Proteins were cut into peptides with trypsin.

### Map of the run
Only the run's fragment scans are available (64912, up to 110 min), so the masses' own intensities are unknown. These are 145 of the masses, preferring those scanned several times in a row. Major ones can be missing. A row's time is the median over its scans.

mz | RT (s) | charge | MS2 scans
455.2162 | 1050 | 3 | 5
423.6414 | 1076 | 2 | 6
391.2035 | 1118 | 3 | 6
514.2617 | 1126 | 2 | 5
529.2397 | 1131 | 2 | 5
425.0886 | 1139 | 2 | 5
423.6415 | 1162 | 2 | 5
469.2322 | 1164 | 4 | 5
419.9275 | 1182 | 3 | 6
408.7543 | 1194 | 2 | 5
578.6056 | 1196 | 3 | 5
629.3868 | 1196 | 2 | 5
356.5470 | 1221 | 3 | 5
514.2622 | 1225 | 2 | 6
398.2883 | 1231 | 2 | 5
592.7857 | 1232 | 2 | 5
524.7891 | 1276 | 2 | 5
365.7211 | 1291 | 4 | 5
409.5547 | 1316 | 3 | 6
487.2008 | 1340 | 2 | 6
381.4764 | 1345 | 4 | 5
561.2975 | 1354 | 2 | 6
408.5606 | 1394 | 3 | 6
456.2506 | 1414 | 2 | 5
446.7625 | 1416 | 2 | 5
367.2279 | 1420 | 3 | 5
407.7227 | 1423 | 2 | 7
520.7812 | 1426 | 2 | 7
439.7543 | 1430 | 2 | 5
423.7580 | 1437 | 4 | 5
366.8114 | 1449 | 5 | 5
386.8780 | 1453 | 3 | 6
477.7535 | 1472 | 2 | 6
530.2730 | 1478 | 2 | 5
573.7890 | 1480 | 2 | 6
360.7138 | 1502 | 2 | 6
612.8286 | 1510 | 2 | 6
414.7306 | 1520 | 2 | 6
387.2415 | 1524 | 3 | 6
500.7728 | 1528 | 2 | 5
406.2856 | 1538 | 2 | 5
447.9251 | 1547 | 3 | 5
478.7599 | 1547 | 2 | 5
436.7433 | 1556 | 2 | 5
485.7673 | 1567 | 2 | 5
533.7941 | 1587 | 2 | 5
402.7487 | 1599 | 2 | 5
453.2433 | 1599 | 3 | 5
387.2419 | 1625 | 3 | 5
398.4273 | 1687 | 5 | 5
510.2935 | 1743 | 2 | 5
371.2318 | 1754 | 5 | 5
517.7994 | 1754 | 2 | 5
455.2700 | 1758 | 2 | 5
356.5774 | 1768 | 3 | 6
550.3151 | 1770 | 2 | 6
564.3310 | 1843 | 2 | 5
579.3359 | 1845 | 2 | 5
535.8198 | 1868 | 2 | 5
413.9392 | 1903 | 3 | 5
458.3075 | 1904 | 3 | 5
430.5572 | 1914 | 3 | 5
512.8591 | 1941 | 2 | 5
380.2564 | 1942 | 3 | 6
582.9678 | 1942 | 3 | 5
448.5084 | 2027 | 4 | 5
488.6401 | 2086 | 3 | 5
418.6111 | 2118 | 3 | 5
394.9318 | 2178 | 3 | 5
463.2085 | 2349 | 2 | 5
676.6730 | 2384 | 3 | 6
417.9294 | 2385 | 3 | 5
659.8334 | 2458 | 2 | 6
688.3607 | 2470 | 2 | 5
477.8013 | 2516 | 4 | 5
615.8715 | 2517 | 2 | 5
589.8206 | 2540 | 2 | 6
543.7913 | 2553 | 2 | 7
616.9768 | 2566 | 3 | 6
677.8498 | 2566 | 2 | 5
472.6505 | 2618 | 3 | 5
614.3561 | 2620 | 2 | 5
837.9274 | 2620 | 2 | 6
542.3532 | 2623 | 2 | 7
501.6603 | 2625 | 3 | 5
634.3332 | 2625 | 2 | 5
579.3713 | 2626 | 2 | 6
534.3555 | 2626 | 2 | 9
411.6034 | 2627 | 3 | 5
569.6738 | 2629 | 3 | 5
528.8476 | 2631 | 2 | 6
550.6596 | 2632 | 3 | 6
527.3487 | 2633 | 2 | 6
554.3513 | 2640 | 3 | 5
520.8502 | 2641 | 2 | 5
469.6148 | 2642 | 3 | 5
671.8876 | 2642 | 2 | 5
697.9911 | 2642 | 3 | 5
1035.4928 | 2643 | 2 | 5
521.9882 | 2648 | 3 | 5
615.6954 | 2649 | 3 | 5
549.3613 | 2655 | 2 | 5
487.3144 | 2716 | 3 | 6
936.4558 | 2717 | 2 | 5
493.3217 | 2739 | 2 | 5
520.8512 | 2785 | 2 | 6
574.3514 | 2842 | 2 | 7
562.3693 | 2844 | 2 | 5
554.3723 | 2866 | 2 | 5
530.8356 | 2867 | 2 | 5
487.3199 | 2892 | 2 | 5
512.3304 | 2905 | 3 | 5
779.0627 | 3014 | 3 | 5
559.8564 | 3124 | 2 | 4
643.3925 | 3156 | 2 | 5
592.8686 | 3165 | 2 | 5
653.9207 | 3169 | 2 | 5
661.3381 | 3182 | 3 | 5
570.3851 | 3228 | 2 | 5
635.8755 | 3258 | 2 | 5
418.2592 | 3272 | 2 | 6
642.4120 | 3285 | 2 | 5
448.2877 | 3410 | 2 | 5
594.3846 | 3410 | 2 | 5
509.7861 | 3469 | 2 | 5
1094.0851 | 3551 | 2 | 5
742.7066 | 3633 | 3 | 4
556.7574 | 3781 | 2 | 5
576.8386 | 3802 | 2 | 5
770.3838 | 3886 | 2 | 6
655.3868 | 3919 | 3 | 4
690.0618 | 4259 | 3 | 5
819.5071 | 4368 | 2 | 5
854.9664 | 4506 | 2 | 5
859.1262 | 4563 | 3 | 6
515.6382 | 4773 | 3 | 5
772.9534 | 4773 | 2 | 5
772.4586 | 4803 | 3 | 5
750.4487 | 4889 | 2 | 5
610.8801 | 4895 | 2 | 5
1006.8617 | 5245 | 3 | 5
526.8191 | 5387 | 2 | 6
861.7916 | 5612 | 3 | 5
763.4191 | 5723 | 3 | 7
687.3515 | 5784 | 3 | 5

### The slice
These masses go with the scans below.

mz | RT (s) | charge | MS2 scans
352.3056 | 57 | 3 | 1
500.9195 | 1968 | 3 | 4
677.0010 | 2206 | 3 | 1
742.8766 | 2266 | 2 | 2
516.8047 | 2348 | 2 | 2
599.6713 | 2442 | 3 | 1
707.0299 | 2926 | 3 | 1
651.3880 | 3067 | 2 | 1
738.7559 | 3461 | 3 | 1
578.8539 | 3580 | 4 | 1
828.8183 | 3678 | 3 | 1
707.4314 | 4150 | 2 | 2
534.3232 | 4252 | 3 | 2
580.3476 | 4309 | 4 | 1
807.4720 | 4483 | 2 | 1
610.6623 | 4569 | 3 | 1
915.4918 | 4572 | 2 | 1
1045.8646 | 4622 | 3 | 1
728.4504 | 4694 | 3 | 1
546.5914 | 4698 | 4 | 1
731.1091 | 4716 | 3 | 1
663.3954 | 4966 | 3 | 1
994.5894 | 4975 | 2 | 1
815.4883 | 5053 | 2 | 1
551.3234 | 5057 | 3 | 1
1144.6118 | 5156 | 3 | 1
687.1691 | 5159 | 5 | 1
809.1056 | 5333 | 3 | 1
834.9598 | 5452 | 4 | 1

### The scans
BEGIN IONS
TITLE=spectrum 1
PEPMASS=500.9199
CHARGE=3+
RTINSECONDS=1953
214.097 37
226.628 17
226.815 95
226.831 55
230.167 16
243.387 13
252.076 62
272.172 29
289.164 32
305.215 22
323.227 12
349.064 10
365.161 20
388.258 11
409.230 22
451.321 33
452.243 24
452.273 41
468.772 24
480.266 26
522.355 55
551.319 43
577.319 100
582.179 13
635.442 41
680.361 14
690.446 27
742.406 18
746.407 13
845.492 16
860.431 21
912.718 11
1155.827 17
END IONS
Potential peptides:
1) (tmtpro)-M(ox)VEEDPAHPR [high, 99%]
Peak identities: y2 (272.172) | y3 (409.230) | y4 (480.266) | y5 (577.319) | y5 2+ (289.164) | b2 (551.319) | b3 (680.361) | b5-CH4SO (860.431) | tag ion (305.215)

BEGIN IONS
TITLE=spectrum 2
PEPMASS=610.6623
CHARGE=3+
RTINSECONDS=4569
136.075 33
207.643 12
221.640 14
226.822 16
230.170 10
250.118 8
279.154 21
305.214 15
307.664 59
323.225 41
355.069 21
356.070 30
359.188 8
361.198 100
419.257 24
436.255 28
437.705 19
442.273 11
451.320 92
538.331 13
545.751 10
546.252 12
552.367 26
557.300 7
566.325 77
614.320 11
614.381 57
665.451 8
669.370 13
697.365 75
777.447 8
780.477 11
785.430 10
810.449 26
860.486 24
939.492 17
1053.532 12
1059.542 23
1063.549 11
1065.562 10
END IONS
Potential peptides:
1) (tmtpro)-NFMLENYYK(tmtpro) [high, 99%]
Peak identities: y1 (451.320) | y2 (614.381) | y3 (777.447) | b1 (419.257) | b2 (566.325) | b3 (697.365) | b4 (810.449) | b5 (939.492) | b6 (1053.532) | a2 (538.331) | a3 (669.370) | imm Y (136.075) | tag ion (305.214)

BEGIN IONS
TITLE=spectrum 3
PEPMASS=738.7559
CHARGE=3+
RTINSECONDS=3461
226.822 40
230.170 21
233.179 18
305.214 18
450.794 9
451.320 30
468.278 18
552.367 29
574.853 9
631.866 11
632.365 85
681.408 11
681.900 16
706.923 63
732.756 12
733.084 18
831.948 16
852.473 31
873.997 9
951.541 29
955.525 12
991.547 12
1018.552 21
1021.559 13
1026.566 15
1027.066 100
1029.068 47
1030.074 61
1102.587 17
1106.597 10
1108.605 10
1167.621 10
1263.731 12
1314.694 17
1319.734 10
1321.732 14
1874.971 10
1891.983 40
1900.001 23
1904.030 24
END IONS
Potential peptides:
1) (tmtpro)-YK(tmtpro)FTDVNGETK(tmtpro) [high, 99%]
Peak identities: y1 (451.320) | y2 (552.367) | y3 (681.408) | y5 (852.473) | y6 (951.541) | y8 (1167.621) | y9 (1314.694) | y10 2+ (873.997) | b1 (468.278) | b2 2+ (450.794) | b4 2+ (574.853) | b5 (1263.731) | b5 2+ (632.365) | b6 2+ (681.900) | b9 2+ (831.948) | parent-H2O 3+ (732.756) | parent-NH3 3+ (733.084) | tag ion (305.214)

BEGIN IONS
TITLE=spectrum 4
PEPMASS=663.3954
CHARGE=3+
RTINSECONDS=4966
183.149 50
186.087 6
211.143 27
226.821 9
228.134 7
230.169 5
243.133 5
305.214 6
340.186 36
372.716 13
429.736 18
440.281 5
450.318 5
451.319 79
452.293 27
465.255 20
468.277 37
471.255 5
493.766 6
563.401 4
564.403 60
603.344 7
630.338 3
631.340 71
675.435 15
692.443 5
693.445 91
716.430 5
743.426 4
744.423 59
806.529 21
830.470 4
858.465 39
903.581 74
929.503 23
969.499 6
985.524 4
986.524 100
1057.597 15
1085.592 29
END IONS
Potential peptides:
1) (tmtpro)-YYLNAGVPIEIK(tmtpro) [high, 99%]
Peak identities: y1 (451.319) | y2 (564.403) | y3 (693.445) | y4 (806.529) | y5 (903.581) | y5 2+ (452.293) | b1 (468.277) | b2 (631.340) | b3 (744.423) | b4 (858.465) | b5 (929.503) | b6 (986.524) | b7 (1085.592) | y3-H2O (675.435) | b6-NH3 (969.499) | a1 (440.281) | a2 (603.344) | a3 (716.430) | a4 (830.470) | a7 (1057.597) | int. PI-CO (183.149) | int. NA (186.087) | int. PI (211.143) | int. LN (228.134) | int. IE (243.133) | int. PIE (340.186) | tag ion (305.214)

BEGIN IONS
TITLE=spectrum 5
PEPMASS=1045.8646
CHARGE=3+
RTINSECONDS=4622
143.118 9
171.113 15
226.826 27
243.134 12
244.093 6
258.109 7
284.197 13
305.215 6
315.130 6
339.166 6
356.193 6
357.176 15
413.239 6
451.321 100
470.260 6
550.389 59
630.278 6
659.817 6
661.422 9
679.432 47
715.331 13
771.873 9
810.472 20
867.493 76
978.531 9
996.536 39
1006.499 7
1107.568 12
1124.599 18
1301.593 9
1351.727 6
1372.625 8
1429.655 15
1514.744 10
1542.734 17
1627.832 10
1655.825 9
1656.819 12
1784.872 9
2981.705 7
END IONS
Potential peptides:
1) AVIESENSAERDQLLENLQEGMEVK(tmtpro) [high, 99%]
Peak identities: y1 (451.321) | y2 (550.389) | y3 (679.432) | y4 (810.472) | y5 (867.493) | y6 (996.536) | y7 (1124.599) | y9 (1351.727) | b2 (171.113) | b3 (284.197) | b4 (413.239) | b12 (1301.593) | b13 (1429.655) | b13 2+ (715.331) | b14 (1542.734) | b14 2+ (771.873) | b15 (1655.825) | b16 (1784.872) | b18 2+ (1006.499) | y3-H2O (661.422) | y6-H2O (978.531) | y7-NH3 (1107.568) | a2 (143.118) | a14 (1514.744) | a15 (1627.832) | int. IE (243.134) | int. EN (244.093) | int. QE (258.109) | int. QEG (315.130) | int. NLQ (356.193) | int. DQL (357.176) | int. DQLL (470.260) | tag ion (305.215) | b15 isotope (1656.819)

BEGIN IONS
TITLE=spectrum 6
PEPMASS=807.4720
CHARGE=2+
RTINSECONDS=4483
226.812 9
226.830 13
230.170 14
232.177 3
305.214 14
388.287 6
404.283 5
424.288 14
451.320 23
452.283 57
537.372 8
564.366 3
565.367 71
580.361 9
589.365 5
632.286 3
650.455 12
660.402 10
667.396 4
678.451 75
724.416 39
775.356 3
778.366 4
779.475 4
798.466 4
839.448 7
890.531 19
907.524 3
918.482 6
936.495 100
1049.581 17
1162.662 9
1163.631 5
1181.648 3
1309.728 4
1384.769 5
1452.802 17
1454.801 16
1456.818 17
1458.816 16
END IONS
Potential peptides:
1) (tmtpro)-FLLPDGSEK(tmtpro) [high, 99%]
Peak identities: y1 (451.320) | y2 (580.361) | y3 (667.396) | y4 (724.416) | y5 (839.448) | y6 (936.495) | y7 (1049.581) | y8 (1162.662) | b1 (452.283) | b2 (565.367) | b3 (678.451) | b5 (890.531) | b8 (1163.631) | y6-H2O (918.482) | a1 (424.288) | a2 (537.372) | a3 (650.455) | parent-H2O 2+ (798.466) | tag ion (305.214)

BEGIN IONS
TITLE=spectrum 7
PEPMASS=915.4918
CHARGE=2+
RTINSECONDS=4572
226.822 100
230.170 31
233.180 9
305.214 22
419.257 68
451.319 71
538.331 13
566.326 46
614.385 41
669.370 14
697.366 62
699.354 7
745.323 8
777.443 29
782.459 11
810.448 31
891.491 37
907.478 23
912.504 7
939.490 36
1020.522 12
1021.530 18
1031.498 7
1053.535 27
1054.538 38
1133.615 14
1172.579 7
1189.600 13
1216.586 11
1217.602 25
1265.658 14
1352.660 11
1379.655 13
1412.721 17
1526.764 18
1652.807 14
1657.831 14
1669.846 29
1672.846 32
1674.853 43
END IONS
Same neutral mass as scan 2, in a different charge state and at about the same time. The peaks in common include that scan's b2, b3, b4, b5, b6, y1, y2 and y3.
Potential peptides:
1) (tmtpro)-NFMLENYYK(tmtpro) [high, 99%]
Peak identities: y1 (451.319) | y2 (614.385) | y3 (777.443) | y4 (891.491) | y5 (1020.522) | y6 (1133.615) | b1 (419.257) | b2 (566.326) | b3 (697.366) | b4 (810.448) | b5 (939.490) | b6 (1053.535) | b7 (1216.586) | b8 (1379.655) | a2 (538.331) | a3 (669.370) | a4 (782.459) | tag ion (305.214)

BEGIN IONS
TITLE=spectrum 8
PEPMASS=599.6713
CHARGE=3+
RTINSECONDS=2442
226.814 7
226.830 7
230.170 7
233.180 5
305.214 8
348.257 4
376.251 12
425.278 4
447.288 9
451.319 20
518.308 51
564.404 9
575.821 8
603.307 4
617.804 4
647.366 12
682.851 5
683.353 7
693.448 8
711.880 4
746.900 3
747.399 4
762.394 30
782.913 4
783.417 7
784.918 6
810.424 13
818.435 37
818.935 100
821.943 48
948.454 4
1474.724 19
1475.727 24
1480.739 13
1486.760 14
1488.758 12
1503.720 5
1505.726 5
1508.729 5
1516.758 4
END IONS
Potential peptides:
1) (tmtpro)-AAAEDGEREIK(tmtpro) [high, 99%]
Peak identities: y1 (451.319) | y2 (564.404) | y3 (693.448) | y4 2+ (425.278) | y6 2+ (518.308) | y7 2+ (575.821) | b1 (376.251) | b2 (447.288) | b4 (647.366) | b5 (762.394) | b7 (948.454) | a1 (348.257) | tag ion (305.214)

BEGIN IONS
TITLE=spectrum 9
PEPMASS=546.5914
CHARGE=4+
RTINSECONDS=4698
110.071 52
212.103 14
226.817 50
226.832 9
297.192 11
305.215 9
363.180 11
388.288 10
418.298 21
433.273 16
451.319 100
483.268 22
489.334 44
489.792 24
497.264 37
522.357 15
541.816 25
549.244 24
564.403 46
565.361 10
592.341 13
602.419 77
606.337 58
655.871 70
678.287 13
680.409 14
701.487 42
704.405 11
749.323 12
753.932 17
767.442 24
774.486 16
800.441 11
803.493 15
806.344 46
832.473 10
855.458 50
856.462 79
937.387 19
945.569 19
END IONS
Potential peptides:
1) (tmtpro)-ASQLAGLHEVPVILK(tmtpro) [high, 99%]
Peak identities: y1 (451.319) | y2 (564.403) | b7 (945.569) | b8 2+ (541.816) | b9 2+ (606.337) | b10 2+ (655.871) | b12 2+ (753.932) | imm H (110.071) | tag ion (305.215)
Looks chimeric with: (tmtpro)-LALVMGAEGEGMR (3+, m/z 546.63): y3 (363.180) | b2 (489.334) | y5 (549.244) | b3 (602.419) | y6 (678.287) | b4 (701.487) | y7 (749.323) | y8 (806.344) | y9 (937.387)

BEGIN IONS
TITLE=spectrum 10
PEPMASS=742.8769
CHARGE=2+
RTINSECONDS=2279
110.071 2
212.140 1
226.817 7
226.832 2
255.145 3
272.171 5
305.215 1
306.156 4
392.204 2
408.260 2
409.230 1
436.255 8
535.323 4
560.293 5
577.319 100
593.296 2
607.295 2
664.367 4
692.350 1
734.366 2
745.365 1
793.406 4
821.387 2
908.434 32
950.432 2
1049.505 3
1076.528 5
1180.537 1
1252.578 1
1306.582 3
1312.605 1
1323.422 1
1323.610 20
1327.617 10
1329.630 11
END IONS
Relative to scan 1, this peptide measures about 16.00 Da lighter. Shared peaks include scan 1's y2, y3 and y5. Shifted by that mass: scan 1's b2 to 535.323, b3 to 664.367.
Potential peptides:
1) (tmtpro)-MVEEDPAHPR [high, 99%]
Peak identities: y2 (272.171) | y3 (409.230) | y5 (577.319) | y6 (692.350) | y7 (821.387) | y8 (950.432) | y9 (1049.505) | b1 (436.255) | b2 (535.323) | b3 (664.367) | b4 (793.406) | b5 (908.434) | b7 (1076.528) | b8 2+ (607.295) | y2-NH3 (255.145) | y3-NH3 (392.204) | y5-NH3 (560.293) | a1 (408.260) | parent-NH3 2+ (734.366) | int. PAH (306.156) | imm H (110.071) | tag ion (305.215)

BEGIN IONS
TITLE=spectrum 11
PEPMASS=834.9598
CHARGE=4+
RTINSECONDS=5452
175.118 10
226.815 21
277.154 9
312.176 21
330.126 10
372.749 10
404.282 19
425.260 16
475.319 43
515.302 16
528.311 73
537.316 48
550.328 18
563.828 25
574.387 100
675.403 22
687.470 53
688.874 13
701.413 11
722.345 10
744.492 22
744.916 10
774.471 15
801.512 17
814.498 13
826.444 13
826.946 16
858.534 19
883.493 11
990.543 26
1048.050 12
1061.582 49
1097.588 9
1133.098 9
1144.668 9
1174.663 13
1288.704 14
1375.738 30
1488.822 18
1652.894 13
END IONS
Potential peptides:
1) (tmtpro)-VAVIGGGNTAVEEALYLSNIASEVHLIHR [high, 99%]
Peak identities: y1 (175.118) | y2 (312.176) | y3 (425.260) | y5 (675.403) | y6 (774.471) | y8 (990.543) | y9 (1061.582) | y10 (1174.663) | y11 (1288.704) | y12 (1375.738) | y13 (1488.822) | y13 2+ (744.916) | y14 2+ (826.444) | b1 (404.282) | b2 (475.319) | b3 (574.387) | b4 (687.470) | b5 (744.492) | b6 (801.512) | b7 (858.534) | b10 (1144.668) | int. LY (277.154) | int. EEA (330.126) | y14 2+ isotope (826.946)

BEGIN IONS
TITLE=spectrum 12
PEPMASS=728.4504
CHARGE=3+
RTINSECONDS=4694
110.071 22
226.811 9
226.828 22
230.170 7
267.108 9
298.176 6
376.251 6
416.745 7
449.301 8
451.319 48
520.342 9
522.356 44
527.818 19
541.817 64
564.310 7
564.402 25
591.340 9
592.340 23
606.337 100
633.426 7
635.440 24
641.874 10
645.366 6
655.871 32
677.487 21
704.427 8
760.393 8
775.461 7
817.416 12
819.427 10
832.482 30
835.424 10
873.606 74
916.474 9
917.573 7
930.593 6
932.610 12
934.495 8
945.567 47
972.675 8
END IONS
Same neutral mass as scan 9, in a different charge state and at about the same time. The peaks in common include scan 9's b7, b8 2+, b9 2+, b10 2+, y1 and y2.
Potential peptides:
1) (tmtpro)-ASQLAGLHEVPVILK(tmtpro) [high, 99%]
Peak identities: y1 (451.319) | y2 (564.402) | y3 (677.487) | y5 (873.606) | y6 (972.675) | b1 (376.251) | b3 (591.340) | b4 (704.427) | b5 (775.461) | b6 (832.482) | b7 (945.567) | b8 2+ (541.817) | b9 2+ (606.337) | b10 2+ (655.871) | a7 (917.573) | int. HE (267.108) | imm H (110.071)

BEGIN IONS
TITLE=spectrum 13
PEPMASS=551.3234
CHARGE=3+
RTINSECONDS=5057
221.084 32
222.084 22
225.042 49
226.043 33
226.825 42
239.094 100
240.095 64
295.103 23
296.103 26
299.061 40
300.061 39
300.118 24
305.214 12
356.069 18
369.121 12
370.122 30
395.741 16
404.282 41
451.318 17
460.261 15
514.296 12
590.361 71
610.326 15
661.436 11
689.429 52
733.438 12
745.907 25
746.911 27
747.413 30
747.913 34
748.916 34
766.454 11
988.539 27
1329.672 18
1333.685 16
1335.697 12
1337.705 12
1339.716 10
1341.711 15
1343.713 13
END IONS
Potential peptides: not identified

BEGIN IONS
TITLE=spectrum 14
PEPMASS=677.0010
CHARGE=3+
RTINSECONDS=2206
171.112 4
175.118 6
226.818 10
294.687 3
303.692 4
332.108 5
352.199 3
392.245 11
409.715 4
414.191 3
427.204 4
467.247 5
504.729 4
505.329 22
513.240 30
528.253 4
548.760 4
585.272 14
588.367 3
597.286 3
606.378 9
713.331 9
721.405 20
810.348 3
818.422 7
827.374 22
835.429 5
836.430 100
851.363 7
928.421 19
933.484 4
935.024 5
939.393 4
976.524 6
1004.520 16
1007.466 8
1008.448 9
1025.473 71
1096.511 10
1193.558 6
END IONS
Potential peptides:
1) (tmtpro)-SLTDDPAPTNQGTHDR [high, 99%]
Peak identities: y1 (175.118) | y3 (427.204) | y4 (528.253) | y5 (585.272) | y6 (713.331) | y7 (827.374) | y7 2+ (414.191) | y8 (928.421) | y9 (1025.473) | y9 2+ (513.240) | y10 (1096.511) | y10 2+ (548.760) | y11 (1193.558) | y11 2+ (597.286) | b1 (392.245) | b2 (505.329) | b3 (606.378) | b4 (721.405) | b5 (836.430) | b6 (933.484) | b7 (1004.520) | y7-NH3 (810.348) | y9-H2O (1007.466) | y9-NH3 (1008.448) | y9-NH3 2+ (504.729) | b3-H2O (588.367) | b5-H2O (818.422) | a7 (976.524) | int. TDD (332.108)

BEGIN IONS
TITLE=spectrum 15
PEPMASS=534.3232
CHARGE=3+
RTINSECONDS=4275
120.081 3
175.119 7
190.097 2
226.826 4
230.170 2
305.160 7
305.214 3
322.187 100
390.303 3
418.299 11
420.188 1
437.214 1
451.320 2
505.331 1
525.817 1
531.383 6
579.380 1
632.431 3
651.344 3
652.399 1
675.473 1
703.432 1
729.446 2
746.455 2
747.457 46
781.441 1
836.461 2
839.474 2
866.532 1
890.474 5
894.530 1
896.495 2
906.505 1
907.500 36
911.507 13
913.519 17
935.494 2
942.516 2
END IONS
Potential peptides:
1) (tmtpro)-LSFEQLQK(tmtpro) [fairly high, 90%]
Peak identities: y1 (451.320) | y2 (579.380) | b1 (418.299) | b2 (505.331) | b3 (652.399) | b4 (781.441) | a1 (390.303) | imm F (120.081) | tag ion (305.214)

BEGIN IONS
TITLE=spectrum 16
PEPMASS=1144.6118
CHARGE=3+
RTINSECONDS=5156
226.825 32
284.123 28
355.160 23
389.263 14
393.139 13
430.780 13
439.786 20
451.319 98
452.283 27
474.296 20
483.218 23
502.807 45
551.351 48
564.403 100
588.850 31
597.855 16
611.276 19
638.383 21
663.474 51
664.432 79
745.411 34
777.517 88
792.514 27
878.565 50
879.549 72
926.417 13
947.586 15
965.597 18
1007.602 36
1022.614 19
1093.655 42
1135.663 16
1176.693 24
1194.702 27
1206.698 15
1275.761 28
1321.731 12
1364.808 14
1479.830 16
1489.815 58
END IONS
Potential peptides:
1) (tmtpro)-FVLLTSGATVADYNDAPADAQQSEVLK(tmtpro) [high, 99%]
Peak identities: y1 (451.319) | y2 (564.403) | y3 (663.474) | y4 (792.514) | y5 (879.549) | y6 (1007.602) | y7 (1135.663) | y8 (1206.698) | y9 (1321.731) | y11 (1489.815) | y11 2+ (745.411) | b1 (452.283) | b2 (551.351) | b3 (664.432) | b4 (777.517) | b5 (878.565) | b6 (965.597) | b7 (1022.614) | b8 (1093.655) | b9 (1194.702) | b11 (1364.808) | b12 (1479.830) | b6-H2O (947.586) | b9-H2O (1176.693) | b10-H2O (1275.761) | int. DAP (284.123) | int. DAPA (355.160) | int. DYN (393.139) | int. PADAQ (483.218) | int. PADAQQ (611.276)

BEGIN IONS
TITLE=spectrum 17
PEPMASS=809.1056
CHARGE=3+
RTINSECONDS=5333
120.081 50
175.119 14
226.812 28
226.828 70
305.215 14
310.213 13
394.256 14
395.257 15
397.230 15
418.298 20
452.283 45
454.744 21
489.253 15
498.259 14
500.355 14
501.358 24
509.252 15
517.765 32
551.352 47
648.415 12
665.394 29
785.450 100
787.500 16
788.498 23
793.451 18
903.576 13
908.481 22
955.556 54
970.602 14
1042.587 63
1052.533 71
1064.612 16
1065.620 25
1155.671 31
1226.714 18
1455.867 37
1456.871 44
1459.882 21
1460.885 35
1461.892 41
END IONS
Potential peptides:
1) (tmtpro)-FVNQDSGFALSGLPLIESAR [high, 99%]
Peak identities: y1 (175.119) | y7 (785.450) | y9 (955.556) | y10 (1042.587) | y11 (1155.671) | y12 (1226.714) | b1 (452.283) | b2 (551.352) | b3 (665.394) | b4 (793.451) | b5 (908.481) | b7 (1052.533) | imm F (120.081) | tag ion (305.215)

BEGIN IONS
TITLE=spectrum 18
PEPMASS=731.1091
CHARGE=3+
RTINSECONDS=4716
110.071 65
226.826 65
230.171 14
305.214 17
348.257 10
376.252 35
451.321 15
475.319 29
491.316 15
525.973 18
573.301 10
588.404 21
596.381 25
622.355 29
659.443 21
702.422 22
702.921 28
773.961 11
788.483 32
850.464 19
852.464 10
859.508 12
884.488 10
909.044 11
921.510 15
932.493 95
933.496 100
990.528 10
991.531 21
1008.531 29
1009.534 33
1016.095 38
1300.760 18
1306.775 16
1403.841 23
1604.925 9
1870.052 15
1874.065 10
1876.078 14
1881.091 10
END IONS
Potential peptides:
1) (tmtpro)-AVLAEPDK(tmtpro)NLLLMR [high, 99%]
Peak identities: y7 2+ (596.381) | y8 (1306.775) | y9 (1403.841) | y9 2+ (702.422) | b1 (376.252) | b2 (475.319) | b3 (588.404) | b4 (659.443) | b5 (788.483) | b9 2+ (773.961) | a1 (348.257) | tag ion (305.214) | y9 2+ isotope (702.921)
Looks chimeric with: (tmtpro)-SVMIDASHLPFAQNISR (3+, m/z 730.73): b2 (491.316) | b3 (622.355) | b5 (850.464) | b6 (921.510) | y8 (932.493) | b7 (1008.531)

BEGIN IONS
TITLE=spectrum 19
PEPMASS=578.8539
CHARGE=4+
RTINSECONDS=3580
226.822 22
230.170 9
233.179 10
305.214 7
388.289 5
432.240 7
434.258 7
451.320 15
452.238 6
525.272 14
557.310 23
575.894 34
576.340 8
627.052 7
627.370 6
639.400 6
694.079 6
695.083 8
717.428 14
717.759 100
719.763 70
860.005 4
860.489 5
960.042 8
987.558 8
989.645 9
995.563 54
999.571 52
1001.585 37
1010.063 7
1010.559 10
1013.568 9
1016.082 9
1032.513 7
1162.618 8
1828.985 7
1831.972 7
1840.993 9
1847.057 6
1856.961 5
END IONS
Potential peptides:
1) (tmtpro)-EAAMRGEIPGLK(tmtpro)K(tmtpro) [high, 99%]
Peak identities: y1 (451.320) | y5 2+ (575.894) | y12 3+ (627.052) | b1 (434.258) | b5 2+ (432.240) | b7 2+ (525.272) | b8 (1162.618) | b6-NH3 2+ (452.238) | b7-NH3 (1032.513) | tag ion (305.214)

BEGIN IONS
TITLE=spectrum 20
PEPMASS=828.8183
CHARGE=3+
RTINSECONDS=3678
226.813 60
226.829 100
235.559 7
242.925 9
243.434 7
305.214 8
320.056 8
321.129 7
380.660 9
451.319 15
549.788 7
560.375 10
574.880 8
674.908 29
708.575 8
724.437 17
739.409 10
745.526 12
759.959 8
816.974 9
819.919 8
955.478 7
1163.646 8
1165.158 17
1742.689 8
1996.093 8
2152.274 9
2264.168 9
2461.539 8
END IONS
Potential peptides:
1) (tmtpro)-AK(tmtpro)PLTNDVANLC(cam)QK(tmtpro) [high, 98%]
Peak identities: y1 (451.319) | y3 (739.409) | b5 2+ (560.375) | b7 2+ (674.908) | b8 2+ (724.437) | b9 2+ (759.959) | b10 2+ (816.974) | tag ion (305.214)

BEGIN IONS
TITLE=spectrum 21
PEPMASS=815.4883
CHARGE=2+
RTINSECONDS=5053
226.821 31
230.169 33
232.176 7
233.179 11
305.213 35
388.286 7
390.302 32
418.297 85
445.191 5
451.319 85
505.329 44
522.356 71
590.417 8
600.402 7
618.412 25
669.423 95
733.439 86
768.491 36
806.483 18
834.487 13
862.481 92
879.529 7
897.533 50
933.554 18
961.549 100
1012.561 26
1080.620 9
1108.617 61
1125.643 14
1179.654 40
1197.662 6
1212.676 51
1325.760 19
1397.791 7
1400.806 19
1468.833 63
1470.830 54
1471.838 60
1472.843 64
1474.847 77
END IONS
Potential peptides:
1) (tmtpro)-LSLDEVFAK(tmtpro) [high, 99%]
Peak identities: y1 (451.319) | y2 (522.356) | y3 (669.423) | y4 (768.491) | y5 (897.533) | y6 (1012.561) | y7 (1125.643) | y8 (1212.676) | b1 (418.297) | b2 (505.329) | b3 (618.412) | b4 (733.439) | b5 (862.481) | b6 (961.549) | b7 (1108.617) | b8 (1179.654) | y5-H2O (879.529) | b3-H2O (600.402) | a1 (390.302) | a3 (590.417) | a5 (834.487) | a6 (933.554) | a7 (1080.620) | parent-H2O 2+ (806.483) | int. SLDE (445.191) | tag ion (305.213)

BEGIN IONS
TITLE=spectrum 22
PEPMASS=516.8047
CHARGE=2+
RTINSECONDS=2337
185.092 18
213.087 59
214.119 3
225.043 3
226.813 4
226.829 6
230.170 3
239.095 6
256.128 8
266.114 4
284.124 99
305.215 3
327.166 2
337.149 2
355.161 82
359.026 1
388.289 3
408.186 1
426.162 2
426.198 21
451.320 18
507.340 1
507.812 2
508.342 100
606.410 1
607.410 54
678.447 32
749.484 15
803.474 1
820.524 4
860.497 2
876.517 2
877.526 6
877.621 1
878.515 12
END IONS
Potential peptides: none found

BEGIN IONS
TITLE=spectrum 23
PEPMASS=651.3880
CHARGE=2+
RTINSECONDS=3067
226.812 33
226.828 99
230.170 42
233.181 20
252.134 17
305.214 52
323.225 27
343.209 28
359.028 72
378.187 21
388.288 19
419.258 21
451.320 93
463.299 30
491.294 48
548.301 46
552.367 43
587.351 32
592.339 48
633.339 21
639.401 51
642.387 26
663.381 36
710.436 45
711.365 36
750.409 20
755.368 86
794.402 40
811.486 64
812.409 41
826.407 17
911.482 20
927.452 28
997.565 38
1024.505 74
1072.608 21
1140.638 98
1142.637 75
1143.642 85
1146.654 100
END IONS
Potential peptides:
1) (tmtpro)-GPAGYTK(tmtpro) [low, 50%]
2) another sequence or form [low, 50%]
Peak identities: y1 (451.320) | y2 (552.367) | b4 (587.351) | b5 (750.409) | parent-H2O 2+ (642.387) | tag ion (305.214)

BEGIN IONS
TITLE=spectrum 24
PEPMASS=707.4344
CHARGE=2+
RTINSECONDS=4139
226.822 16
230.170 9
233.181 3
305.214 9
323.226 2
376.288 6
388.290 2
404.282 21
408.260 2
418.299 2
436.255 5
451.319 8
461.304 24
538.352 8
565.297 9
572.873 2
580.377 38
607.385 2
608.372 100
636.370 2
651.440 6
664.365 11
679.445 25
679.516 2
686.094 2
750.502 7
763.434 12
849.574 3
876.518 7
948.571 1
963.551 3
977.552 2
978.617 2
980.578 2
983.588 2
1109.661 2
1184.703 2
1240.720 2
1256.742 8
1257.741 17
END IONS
Potential peptides:
1) (tmtpro)-MEVVLSK(tmtpro) [high, 99%]
Peak identities: y1 (451.319) | y2 (538.352) | y3 (651.440) | y4 (750.502) | y5 (849.574) | y6 (978.617) | b1 (436.255) | b2 (565.297) | b3 (664.365) | b4 (763.434) | b5 (876.518) | b6 (963.551) | a1 (408.260) | a3 (636.370) | tag ion (305.214)

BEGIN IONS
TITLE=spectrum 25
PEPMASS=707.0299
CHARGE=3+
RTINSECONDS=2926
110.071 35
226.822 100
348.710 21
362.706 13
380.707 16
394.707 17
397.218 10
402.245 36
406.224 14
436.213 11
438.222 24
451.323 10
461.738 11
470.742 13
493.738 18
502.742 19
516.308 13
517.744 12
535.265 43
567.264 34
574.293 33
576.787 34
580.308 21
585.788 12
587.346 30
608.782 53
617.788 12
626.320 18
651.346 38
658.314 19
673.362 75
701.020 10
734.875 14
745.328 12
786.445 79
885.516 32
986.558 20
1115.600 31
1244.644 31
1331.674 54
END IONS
Potential peptides:
1) (tmtpro)-M(ox)QAHSEETVIVGDNLR [high, 99%]
Peak identities: y3 (402.245) | y5 (574.293) | y6 (673.362) | y7 (786.445) | y8 (885.516) | y9 (986.558) | y10 (1115.600) | y11 (1244.644) | y12 (1331.674) | y13 2+ (734.875) | b2 (580.308) | b3 (651.346) | b4 2+ (394.707) | b5 2+ (438.222) | b6 2+ (502.742) | b7 2+ (567.264) | b8 2+ (617.788) | b2-CH4SO (516.308) | b3-CH4SO (587.346) | b6-H2O 2+ (493.738) | b8-H2O 2+ (608.782) | b9-H2O 2+ (658.314) | parent-H2O 3+ (701.020) | imm H (110.071)

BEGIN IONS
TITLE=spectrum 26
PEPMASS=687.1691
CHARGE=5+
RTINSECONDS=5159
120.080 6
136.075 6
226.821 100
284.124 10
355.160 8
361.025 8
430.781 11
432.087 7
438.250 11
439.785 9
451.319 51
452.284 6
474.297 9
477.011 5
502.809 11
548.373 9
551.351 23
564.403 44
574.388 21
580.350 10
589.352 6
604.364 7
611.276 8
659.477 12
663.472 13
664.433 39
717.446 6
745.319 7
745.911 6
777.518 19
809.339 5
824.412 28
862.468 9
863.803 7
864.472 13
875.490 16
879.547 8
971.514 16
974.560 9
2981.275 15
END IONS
Same neutral mass as scan 16, at another charge and at about the same time. The peaks in common include scan 16's b1, b2, b3, b4, y1, y2, y3 and y5.
Potential peptides:
1) (tmtpro)-FVLLTSGATVADYNDAPADAQQSEVLK(tmtpro) [fairly high, 90%]
Peak identities: y1 (451.319) | y2 (564.403) | y3 (663.472) | y5 (879.547) | b1 (452.284) | b2 (551.351) | b3 (664.433) | b4 (777.518) | int. DAP (284.124) | int. DAPA (355.160) | int. PADAQQ (611.276) | imm F (120.080) | imm Y (136.075)

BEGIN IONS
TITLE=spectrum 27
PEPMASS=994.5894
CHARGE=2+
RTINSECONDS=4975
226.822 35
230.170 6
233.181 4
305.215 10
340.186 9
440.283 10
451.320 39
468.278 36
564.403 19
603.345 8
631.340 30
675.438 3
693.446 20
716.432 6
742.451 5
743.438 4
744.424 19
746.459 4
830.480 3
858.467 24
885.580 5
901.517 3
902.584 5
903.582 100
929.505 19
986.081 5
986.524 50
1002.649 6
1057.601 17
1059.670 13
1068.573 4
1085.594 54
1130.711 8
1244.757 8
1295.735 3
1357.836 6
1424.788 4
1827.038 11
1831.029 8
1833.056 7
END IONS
The same neutral mass as scan 4, at another charge and at about the same time. Recurring here: scan 4's b4, b5, b6, b7, y1, y2, y3 and y5.
Potential peptides:
1) (tmtpro)-YYLNAGVPIEIK(tmtpro) [high, 99%]
Peak identities: y1 (451.320) | y2 (564.403) | y3 (693.446) | y5 (903.582) | y6 (1002.649) | y7 (1059.670) | y8 (1130.711) | y9 (1244.757) | y10 (1357.836) | b1 (468.278) | b2 (631.340) | b3 (744.424) | b4 (858.467) | b5 (929.505) | b6 (986.524) | b7 (1085.594) | b9 (1295.735) | y3-H2O (675.438) | y5-H2O (885.580) | b7-NH3 (1068.573) | a1 (440.283) | a2 (603.345) | a3 (716.432) | a7 (1057.601) | parent-NH3 2+ (986.081) | int. PIE (340.186) | tag ion (305.215)

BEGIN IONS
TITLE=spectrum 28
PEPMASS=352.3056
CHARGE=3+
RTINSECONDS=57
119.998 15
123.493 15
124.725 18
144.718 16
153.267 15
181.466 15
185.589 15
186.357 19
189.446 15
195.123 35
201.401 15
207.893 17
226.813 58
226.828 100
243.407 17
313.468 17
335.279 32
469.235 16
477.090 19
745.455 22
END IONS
Potential peptides: no reliable match

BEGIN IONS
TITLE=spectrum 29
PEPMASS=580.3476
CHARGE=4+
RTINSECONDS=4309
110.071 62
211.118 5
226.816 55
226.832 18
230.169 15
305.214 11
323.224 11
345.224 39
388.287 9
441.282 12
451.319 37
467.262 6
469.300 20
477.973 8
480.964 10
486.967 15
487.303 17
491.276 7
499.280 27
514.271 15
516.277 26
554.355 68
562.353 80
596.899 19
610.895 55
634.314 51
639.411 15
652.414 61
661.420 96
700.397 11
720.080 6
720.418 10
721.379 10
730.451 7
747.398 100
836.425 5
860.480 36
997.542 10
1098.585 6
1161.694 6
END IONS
Potential peptides:
1) (tmtpro)-AK(tmtpro)ELGITHIISSDLGR [high, 99%]
Peak identities: y3 (345.224) | y6 (634.314) | y7 (747.398) | y8 (860.480) | y9 (997.542) | y9 2+ (499.280) | y10 (1098.585) | b3 2+ (469.300) | b5 2+ (554.355) | b6 2+ (610.895) | b7 2+ (661.420) | b8 3+ (486.967) | b10 3+ (562.353) | b7-H2O 2+ (652.414) | imm H (110.071) | tag ion (305.214) | b8 3+ isotope (487.303)

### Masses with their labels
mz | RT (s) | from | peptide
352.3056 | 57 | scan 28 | unlabelled
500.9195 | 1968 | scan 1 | (tmtpro)-M(ox)VEEDPAHPR
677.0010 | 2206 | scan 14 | (tmtpro)-SLTDDPAPTNQGTHDR
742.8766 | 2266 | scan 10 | (tmtpro)-MVEEDPAHPR
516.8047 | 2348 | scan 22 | unlabelled
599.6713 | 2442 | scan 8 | (tmtpro)-AAAEDGEREIK(tmtpro)
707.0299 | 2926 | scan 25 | (tmtpro)-M(ox)QAHSEETVIVGDNLR
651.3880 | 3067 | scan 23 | (tmtpro)-GPAGYTK(tmtpro) (uncertain)
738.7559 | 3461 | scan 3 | (tmtpro)-YK(tmtpro)FTDVNGETK(tmtpro)
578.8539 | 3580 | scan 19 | (tmtpro)-EAAMRGEIPGLK(tmtpro)K(tmtpro)
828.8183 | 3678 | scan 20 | (tmtpro)-AK(tmtpro)PLTNDVANLC(cam)QK(tmtpro)
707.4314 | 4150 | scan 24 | (tmtpro)-MEVVLSK(tmtpro)
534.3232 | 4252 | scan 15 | (tmtpro)-LSFEQLQK(tmtpro)
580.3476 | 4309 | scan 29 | (tmtpro)-AK(tmtpro)ELGITHIISSDLGR
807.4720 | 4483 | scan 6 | (tmtpro)-FLLPDGSEK(tmtpro)
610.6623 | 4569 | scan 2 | (tmtpro)-NFMLENYYK(tmtpro)
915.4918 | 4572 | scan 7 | (tmtpro)-NFMLENYYK(tmtpro)
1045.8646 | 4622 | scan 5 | AVIESENSAERDQLLENLQEGMEVK(tmtpro)
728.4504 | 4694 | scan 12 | (tmtpro)-ASQLAGLHEVPVILK(tmtpro)
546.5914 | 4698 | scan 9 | (tmtpro)-ASQLAGLHEVPVILK(tmtpro)
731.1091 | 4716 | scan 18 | (tmtpro)-AVLAEPDK(tmtpro)NLLLMR
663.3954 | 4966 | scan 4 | (tmtpro)-YYLNAGVPIEIK(tmtpro)
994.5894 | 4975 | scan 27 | (tmtpro)-YYLNAGVPIEIK(tmtpro)
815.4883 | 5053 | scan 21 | (tmtpro)-LSLDEVFAK(tmtpro)
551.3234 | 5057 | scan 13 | unlabelled
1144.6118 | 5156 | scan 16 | (tmtpro)-FVLLTSGATVADYNDAPADAQQSEVLK(tmtpro)
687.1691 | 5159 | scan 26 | (tmtpro)-FVLLTSGATVADYNDAPADAQQSEVLK(tmtpro)
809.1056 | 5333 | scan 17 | (tmtpro)-FVNQDSGFALSGLPLIESAR
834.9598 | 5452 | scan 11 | (tmtpro)-VAVIGGGNTAVEEALYLSNIASEVHLIHR